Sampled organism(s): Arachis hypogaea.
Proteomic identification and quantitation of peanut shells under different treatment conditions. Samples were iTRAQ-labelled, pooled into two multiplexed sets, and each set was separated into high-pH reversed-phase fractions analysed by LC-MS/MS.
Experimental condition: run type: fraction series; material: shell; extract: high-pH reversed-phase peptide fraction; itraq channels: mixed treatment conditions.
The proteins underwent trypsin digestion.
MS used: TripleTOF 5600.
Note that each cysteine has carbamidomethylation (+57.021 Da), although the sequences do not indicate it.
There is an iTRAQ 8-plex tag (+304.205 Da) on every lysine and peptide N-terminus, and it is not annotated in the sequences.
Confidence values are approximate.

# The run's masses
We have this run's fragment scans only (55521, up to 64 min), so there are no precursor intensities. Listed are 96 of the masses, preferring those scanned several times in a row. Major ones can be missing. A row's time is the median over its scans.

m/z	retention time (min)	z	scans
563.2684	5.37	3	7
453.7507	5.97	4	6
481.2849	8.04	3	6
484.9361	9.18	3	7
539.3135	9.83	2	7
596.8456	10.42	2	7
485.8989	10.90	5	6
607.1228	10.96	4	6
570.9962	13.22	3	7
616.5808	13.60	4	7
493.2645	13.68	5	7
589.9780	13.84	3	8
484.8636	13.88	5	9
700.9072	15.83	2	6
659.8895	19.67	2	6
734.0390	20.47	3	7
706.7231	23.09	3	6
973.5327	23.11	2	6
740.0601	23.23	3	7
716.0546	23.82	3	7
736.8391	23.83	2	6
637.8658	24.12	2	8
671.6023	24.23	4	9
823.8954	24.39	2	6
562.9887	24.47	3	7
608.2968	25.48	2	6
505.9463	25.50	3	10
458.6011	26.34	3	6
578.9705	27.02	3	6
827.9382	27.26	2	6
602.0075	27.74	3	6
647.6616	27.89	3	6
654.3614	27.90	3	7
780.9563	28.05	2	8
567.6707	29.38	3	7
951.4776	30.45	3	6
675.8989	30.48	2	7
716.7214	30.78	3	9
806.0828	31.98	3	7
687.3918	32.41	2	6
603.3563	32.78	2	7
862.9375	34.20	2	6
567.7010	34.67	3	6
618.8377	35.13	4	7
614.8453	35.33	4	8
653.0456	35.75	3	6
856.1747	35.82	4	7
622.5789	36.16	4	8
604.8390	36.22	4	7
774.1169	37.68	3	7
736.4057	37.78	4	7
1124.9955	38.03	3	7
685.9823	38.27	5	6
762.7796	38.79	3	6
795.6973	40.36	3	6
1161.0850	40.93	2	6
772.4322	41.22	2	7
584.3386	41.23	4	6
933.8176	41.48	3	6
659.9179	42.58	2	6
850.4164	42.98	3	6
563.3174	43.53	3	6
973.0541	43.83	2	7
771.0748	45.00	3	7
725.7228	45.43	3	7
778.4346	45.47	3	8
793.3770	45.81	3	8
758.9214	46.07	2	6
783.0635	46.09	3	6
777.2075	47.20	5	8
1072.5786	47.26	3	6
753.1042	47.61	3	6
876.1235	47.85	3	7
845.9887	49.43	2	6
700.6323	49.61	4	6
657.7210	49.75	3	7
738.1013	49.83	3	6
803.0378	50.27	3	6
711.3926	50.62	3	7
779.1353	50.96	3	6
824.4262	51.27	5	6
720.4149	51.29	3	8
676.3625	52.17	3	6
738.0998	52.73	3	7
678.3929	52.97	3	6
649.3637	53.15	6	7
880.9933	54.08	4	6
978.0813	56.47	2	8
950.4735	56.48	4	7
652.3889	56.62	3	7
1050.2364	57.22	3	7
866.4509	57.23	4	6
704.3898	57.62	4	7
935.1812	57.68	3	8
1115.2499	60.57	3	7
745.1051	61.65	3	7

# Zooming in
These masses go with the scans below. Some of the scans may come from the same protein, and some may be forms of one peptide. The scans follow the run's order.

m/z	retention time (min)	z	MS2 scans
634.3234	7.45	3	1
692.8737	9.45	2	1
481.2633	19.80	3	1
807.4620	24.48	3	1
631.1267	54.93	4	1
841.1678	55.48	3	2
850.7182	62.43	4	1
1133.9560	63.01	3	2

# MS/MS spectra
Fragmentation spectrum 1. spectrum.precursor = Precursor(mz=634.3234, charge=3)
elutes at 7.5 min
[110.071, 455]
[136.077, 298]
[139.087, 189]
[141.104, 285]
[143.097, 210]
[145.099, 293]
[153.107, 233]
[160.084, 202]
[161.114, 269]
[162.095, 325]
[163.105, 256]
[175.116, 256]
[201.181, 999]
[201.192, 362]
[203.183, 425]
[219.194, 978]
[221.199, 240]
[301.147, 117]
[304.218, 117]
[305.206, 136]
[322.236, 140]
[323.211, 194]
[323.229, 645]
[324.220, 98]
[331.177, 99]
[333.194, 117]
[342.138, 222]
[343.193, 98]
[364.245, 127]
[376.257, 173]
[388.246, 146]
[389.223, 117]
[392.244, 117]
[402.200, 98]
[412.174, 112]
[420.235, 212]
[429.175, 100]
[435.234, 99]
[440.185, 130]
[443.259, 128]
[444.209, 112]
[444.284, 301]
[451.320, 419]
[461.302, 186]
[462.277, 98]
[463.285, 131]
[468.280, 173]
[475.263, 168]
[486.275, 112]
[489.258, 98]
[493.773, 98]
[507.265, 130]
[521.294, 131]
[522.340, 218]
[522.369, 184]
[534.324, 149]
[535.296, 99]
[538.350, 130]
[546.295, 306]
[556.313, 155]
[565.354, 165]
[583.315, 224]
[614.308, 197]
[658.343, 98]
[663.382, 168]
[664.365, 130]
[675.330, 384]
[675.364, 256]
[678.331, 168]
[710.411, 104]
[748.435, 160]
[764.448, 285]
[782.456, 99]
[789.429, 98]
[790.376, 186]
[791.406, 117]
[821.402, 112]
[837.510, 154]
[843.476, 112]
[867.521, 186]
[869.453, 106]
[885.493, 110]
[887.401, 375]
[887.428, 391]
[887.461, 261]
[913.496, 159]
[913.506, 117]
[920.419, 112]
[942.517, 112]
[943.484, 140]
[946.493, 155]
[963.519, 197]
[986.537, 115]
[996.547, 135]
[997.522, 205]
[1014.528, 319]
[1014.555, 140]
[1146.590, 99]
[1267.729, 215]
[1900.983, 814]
Annotation:
136.077,imm. Y
175.116,y1
444.209,y9++
475.263,y5
546.295,y6
663.382,b3-H2O
664.365,b3-NH3
675.330,y7
678.331,b9++
764.448,b4-H2O
782.456,b4
790.376,y8
885.493,a5
887.428,y9
913.496,b5
986.537,a6
997.522,b6-NH3
1014.528,b6
First choice: RYGTMTPDEASAAAR - almost certain

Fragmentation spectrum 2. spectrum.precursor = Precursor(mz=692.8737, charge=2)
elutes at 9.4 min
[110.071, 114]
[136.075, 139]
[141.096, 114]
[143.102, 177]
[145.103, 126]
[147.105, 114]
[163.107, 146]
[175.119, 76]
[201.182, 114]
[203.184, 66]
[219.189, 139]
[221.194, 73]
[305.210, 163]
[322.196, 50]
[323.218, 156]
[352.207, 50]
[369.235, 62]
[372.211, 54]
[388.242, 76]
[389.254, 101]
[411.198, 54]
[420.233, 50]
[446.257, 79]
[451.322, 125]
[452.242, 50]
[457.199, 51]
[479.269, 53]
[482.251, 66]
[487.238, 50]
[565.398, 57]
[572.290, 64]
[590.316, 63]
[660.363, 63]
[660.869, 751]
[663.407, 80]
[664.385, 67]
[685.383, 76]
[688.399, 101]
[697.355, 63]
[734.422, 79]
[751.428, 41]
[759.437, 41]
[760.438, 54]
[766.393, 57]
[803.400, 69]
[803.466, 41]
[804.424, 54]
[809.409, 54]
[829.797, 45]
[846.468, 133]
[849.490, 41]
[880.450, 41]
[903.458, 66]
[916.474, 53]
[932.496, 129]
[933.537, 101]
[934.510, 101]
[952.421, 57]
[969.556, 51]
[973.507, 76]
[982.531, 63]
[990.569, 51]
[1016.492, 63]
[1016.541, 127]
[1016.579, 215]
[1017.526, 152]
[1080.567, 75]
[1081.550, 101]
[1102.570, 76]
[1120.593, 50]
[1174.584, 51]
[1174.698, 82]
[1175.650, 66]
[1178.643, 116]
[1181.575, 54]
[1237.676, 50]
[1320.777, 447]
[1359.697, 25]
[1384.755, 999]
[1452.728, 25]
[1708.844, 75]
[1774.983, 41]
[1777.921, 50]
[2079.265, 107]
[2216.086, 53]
Annotation:
175.119,y1
305.210,whole tag
389.254,y3
688.399,y6
697.355,b4
759.437,y7
846.468,y8
916.474,y9-NH3
932.496,b7-CH4SO
First choice: M[Oxidation]SSAVAEITR - highly likely

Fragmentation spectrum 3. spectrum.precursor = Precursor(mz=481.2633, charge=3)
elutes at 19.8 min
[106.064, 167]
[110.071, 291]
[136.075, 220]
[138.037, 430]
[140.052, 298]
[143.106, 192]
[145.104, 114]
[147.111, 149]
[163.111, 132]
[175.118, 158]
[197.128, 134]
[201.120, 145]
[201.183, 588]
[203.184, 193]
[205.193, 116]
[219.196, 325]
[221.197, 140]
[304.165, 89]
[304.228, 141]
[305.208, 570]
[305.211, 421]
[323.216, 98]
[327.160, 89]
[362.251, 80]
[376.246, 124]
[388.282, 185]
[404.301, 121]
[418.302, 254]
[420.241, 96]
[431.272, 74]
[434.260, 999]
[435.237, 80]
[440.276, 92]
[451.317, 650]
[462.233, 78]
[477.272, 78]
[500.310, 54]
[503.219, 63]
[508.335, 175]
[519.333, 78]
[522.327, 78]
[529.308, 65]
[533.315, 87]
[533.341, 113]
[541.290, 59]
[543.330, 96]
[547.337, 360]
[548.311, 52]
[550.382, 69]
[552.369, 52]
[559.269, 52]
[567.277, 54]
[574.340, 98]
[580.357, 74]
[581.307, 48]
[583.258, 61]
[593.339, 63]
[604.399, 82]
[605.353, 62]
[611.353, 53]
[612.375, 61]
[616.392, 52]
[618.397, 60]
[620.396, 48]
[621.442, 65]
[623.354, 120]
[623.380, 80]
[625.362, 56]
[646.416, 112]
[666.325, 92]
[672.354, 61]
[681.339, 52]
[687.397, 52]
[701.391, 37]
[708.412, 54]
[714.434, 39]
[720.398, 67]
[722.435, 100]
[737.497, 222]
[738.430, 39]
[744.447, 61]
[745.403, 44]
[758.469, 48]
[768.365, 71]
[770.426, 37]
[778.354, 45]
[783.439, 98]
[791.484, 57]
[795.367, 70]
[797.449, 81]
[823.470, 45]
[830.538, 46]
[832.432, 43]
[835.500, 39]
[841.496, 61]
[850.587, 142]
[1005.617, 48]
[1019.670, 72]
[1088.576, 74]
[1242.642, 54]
Annotation:
175.118,y1
304.165,y2
434.260,b1
462.233,y4
547.337,b2
646.416,b3
666.325,y6
778.354,y7-NH3
795.367,y7
First choice: EIVEGFASER via the M+1 peak - almost certain

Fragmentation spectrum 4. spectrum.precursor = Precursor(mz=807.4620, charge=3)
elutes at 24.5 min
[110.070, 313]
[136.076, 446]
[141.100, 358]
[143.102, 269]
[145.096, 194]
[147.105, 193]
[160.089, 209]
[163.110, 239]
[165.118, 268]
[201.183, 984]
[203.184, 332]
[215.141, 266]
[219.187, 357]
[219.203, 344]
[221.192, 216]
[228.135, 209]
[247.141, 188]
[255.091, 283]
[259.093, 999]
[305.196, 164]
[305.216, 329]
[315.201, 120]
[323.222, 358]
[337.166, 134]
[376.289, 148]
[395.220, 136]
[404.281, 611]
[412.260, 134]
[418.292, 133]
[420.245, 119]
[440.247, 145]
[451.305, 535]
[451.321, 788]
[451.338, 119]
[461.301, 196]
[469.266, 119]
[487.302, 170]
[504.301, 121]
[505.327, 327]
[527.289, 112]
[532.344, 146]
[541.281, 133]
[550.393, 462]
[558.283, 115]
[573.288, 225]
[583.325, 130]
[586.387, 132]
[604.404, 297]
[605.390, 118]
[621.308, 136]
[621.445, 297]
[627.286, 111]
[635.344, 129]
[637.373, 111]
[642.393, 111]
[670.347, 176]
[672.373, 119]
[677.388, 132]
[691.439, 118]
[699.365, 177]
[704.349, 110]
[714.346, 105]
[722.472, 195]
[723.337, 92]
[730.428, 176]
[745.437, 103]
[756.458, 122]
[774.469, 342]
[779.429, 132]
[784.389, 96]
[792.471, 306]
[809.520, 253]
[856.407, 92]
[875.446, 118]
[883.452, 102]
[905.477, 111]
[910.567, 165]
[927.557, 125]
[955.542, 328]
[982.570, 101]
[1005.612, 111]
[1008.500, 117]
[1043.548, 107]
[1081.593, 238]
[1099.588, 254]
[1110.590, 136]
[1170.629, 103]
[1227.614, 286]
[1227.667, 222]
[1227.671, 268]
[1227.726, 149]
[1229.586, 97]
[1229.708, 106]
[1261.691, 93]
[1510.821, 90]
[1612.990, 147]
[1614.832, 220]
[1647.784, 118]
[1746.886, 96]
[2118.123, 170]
Annotation:
136.076,imm. Y
228.135,internal-AGV
376.289,a1
404.281,b1
451.321,y1
505.327,b2
550.393,y2
586.387,b3-H2O
604.404,b3
691.439,b4
722.472,y4
774.469,b5-H2O
792.471,b5
910.567,y6
955.542,b6
1005.612,y7-H2O
1081.593,b8-H2O
1099.588,b8
1170.629,b9
1227.667,b10
1510.821,b13
First choice: VTVSTYSGAGVALTSTAVK - almost certain

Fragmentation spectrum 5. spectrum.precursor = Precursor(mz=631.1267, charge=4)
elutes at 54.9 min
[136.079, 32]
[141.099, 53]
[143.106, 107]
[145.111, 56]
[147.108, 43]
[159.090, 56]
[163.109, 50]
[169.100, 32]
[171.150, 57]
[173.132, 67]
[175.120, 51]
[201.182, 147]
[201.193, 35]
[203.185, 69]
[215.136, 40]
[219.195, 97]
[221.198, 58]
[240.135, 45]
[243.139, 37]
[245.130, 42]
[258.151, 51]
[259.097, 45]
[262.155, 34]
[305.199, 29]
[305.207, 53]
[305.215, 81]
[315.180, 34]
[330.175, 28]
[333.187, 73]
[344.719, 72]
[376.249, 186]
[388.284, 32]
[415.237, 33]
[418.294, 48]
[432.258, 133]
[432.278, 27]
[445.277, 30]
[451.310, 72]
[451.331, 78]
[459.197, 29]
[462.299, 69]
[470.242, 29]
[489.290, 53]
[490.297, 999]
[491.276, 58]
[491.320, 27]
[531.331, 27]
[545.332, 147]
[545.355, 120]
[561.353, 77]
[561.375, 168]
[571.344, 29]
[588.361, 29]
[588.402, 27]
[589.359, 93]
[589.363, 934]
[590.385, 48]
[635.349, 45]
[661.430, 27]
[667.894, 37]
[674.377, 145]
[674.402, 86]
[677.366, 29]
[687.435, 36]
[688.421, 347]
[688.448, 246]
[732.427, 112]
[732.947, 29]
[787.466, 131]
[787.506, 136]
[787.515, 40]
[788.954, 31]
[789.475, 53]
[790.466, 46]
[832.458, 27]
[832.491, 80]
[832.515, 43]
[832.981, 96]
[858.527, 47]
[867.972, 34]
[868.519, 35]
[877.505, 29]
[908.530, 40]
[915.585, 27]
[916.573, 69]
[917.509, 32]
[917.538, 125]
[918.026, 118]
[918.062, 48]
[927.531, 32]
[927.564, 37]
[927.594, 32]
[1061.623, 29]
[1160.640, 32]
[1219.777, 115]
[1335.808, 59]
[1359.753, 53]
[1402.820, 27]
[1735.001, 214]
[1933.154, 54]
Annotation:
175.120,y1
262.155,y2
305.215,whole tag
315.180,y3-H2O
333.187,y3
376.249,b1
415.237,y4-NH3
432.258,y4
462.299,a2
490.297,b2
545.332,y5
561.375,a3
571.344,b3-H2O
589.363,b3
667.894,y9++
674.377,y6
688.421,b4
732.427,y10++
787.466,y7
787.506,b5
788.954,y11++
790.466,internal-LEDK
832.491,y12++
858.527,b6
908.530,y14-H2O++
917.538,y14++
927.564,b7-H2O
1219.777,y8
1735.001,b11
1933.154,y15
First choice: ANVVVASLEDKLEIVASR - almost certain

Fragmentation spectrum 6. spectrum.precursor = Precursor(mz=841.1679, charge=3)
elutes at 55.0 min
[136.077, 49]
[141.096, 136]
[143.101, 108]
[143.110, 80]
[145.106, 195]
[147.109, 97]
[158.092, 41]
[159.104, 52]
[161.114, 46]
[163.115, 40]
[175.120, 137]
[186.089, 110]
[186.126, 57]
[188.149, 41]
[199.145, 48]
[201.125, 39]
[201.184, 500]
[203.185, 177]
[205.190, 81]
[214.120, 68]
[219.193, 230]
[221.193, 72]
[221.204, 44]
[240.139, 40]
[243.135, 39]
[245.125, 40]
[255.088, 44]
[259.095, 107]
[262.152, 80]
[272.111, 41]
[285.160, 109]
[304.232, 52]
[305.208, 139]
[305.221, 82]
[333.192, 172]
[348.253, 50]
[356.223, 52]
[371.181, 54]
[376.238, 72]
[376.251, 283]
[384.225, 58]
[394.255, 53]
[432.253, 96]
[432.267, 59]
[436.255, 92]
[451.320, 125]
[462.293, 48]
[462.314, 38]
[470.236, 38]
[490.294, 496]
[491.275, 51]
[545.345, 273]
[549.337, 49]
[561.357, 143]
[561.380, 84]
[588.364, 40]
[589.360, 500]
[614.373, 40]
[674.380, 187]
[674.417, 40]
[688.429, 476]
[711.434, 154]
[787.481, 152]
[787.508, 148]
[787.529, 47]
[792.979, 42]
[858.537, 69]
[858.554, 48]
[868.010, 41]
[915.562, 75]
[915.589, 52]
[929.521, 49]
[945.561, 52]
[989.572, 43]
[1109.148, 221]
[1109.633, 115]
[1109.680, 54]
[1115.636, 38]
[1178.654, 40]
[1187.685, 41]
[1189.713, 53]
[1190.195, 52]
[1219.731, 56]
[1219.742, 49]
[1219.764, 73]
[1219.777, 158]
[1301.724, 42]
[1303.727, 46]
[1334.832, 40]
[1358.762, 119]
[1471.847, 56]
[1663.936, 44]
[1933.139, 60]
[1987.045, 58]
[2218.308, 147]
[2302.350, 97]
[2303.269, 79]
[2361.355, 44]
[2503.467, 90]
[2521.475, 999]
The same neutral mass as scan 5, at another charge and at about the same time. The peaks in common include that scan's y2, y3, y4, y5, y6, y7, y8 and y15.
Annotation:
158.092,y1-NH3
175.120,y1
245.125,y2-NH3
262.152,y2
333.192,y3
348.253,a1
376.251,b1
432.253,y4
462.293,a2
490.294,b2
545.345,y5
561.357,a3
589.360,b3
674.380,y6
688.429,b4
787.481,y7
787.508,b5
858.537,b6
868.010,b11++
915.562,b12-H2O++
945.561,b7
1187.685,b9
1219.764,y8
1663.936,y12
1933.139,y15
2521.475,prec
First choice: ANVVVASLEDKLEIVASR - almost certain

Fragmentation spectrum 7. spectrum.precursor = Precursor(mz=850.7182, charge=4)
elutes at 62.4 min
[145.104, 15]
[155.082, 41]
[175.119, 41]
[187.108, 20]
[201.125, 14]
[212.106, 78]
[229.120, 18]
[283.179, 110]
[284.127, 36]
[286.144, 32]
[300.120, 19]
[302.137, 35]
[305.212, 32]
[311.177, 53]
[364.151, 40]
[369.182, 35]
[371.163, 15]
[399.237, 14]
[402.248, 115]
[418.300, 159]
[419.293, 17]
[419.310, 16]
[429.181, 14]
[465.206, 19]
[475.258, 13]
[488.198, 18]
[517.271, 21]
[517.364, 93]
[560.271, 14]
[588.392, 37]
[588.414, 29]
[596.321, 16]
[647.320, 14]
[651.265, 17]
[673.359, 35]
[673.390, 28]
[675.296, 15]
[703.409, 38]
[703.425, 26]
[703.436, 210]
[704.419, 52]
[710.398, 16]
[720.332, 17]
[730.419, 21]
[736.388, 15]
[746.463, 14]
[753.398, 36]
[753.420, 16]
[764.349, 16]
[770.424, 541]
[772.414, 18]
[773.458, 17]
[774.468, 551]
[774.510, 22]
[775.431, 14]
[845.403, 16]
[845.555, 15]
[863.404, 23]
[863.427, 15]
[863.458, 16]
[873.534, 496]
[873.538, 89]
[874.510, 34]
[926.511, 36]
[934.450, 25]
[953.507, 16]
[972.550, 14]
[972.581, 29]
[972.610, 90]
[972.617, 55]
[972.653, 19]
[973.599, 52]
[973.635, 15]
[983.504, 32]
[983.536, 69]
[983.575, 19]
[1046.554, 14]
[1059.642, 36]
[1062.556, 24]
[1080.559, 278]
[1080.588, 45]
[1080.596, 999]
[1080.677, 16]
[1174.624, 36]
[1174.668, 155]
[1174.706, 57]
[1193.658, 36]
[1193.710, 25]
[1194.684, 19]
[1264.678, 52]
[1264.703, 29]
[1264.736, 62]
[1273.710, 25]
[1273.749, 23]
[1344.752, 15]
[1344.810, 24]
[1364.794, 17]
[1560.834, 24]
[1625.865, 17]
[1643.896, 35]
Annotation:
155.082,internal-PG
175.119,y1
187.108,internal-VS
201.125,internal-DL-CO
229.120,internal-DL
284.127,internal-VSD-H2O
302.137,internal-VSD
305.212,whole tag
364.151,internal-TFD
402.248,y3
418.300,b1
475.258,internal-FDLV
517.271,y4
517.364,b2
588.392,b3
673.359,y6
673.390,y14-H2O++
703.425,b4
730.419,y15-NH3++
753.398,y7-NH3
770.424,y7
774.468,b5
873.534,b6
926.511,y9
972.610,b7
983.536,y10
1059.642,b8
1062.556,y11-H2O
1080.588,y11
1174.668,b9
1193.658,y12
1264.703,y13
1273.749,b10
1344.752,b11
1560.834,b13
1643.896,b14-H2O
First choice: IVADAVVSDVADTTFDLVALPGGVPGVDNLR - almost certain

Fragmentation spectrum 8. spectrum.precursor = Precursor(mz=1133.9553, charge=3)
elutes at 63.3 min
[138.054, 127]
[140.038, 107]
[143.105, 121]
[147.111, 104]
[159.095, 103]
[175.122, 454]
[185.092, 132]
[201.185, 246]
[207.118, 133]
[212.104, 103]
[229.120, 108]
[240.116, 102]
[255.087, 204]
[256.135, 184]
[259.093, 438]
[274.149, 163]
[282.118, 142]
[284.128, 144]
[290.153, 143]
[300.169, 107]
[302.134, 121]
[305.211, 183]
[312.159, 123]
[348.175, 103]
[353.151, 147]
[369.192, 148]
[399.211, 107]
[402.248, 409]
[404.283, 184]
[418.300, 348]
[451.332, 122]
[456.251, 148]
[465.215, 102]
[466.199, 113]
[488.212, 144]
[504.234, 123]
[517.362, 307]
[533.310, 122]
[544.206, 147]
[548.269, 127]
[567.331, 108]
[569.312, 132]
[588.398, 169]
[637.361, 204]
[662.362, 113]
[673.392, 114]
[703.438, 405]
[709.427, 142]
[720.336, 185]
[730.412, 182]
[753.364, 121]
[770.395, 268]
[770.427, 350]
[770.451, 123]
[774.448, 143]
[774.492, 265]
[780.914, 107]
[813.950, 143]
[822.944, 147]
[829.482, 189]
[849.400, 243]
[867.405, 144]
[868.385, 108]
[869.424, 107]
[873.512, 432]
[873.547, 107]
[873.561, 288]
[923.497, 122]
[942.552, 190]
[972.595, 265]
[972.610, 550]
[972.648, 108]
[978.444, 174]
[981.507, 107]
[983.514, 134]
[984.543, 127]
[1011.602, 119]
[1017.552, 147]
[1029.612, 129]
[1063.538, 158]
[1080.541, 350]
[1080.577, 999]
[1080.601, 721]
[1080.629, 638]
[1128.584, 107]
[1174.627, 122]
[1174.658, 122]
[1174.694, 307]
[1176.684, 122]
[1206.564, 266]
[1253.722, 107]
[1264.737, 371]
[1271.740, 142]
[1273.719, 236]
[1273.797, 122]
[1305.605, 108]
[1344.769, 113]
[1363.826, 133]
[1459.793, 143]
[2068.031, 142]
The same neutral mass as scan 7, in a different charge state. The peaks in common include scan 7's b7, b9, b11, y1, y3, y7, y10 and y11.
Annotation:
175.122,y1
212.104,internal-PGG
302.134,internal-VSD
305.211,whole tag
402.248,y3
418.300,b1
517.362,b2
588.398,b3
673.392,y14-H2O++
703.438,b4
730.412,y15-NH3++
770.427,y7
873.547,b6
972.610,b7
983.514,y10
1063.538,y11-NH3
1080.577,y11
1174.658,b9
1273.719,b10
1344.769,b11
1459.793,b12
First choice: IVADAVVSDVADTTFDLVALPGGVPGVDNLR - almost certain

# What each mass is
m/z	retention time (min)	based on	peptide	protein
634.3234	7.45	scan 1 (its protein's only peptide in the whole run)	RYGTMTPDEASAAAR	WPP domain-containing protein (A0A444WNW6) (rests on one peptide)
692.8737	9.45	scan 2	M[Oxidation]SSAVAEITR	Mitochondrial outer membrane protein porin (A0A444ZAL2)
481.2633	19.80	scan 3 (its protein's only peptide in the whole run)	EIVEGFASER via the M+1 peak	Haloalkane dehalogenase (A0A444XC47) (rests on one peptide)
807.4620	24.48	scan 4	VTVSTYSGAGVALTSTAVK	Mitochondrial outer membrane protein porin (A0A444ZAL2)
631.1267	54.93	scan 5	ANVVVASLEDKLEIVASR	DJ-1/PfpI domain-containing protein (A0A445CI93)
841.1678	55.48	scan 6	ANVVVASLEDKLEIVASR	DJ-1/PfpI domain-containing protein (A0A445CI93)
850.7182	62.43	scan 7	IVADAVVSDVADTTFDLVALPGGVPGVDNLR	DJ-1/PfpI domain-containing protein (A0A445CI93)
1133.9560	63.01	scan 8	IVADAVVSDVADTTFDLVALPGGVPGVDNLR	DJ-1/PfpI domain-containing protein (A0A445CI93)

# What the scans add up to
- Scans 2 and 4: 2 peptides of Mitochondrial outer membrane protein porin (Ahy_B05g079689, A0A444ZAL2). These scans cover residues 67-85 and 233-242 of its 314 residues.
- Scans 5, 6, 7 and 8: 2 peptides of DJ-1/PfpI domain-containing protein (Ahy_A07g037274, A0A445CI93). These scans cover residues 92-122 and 276-293 of its 431 residues.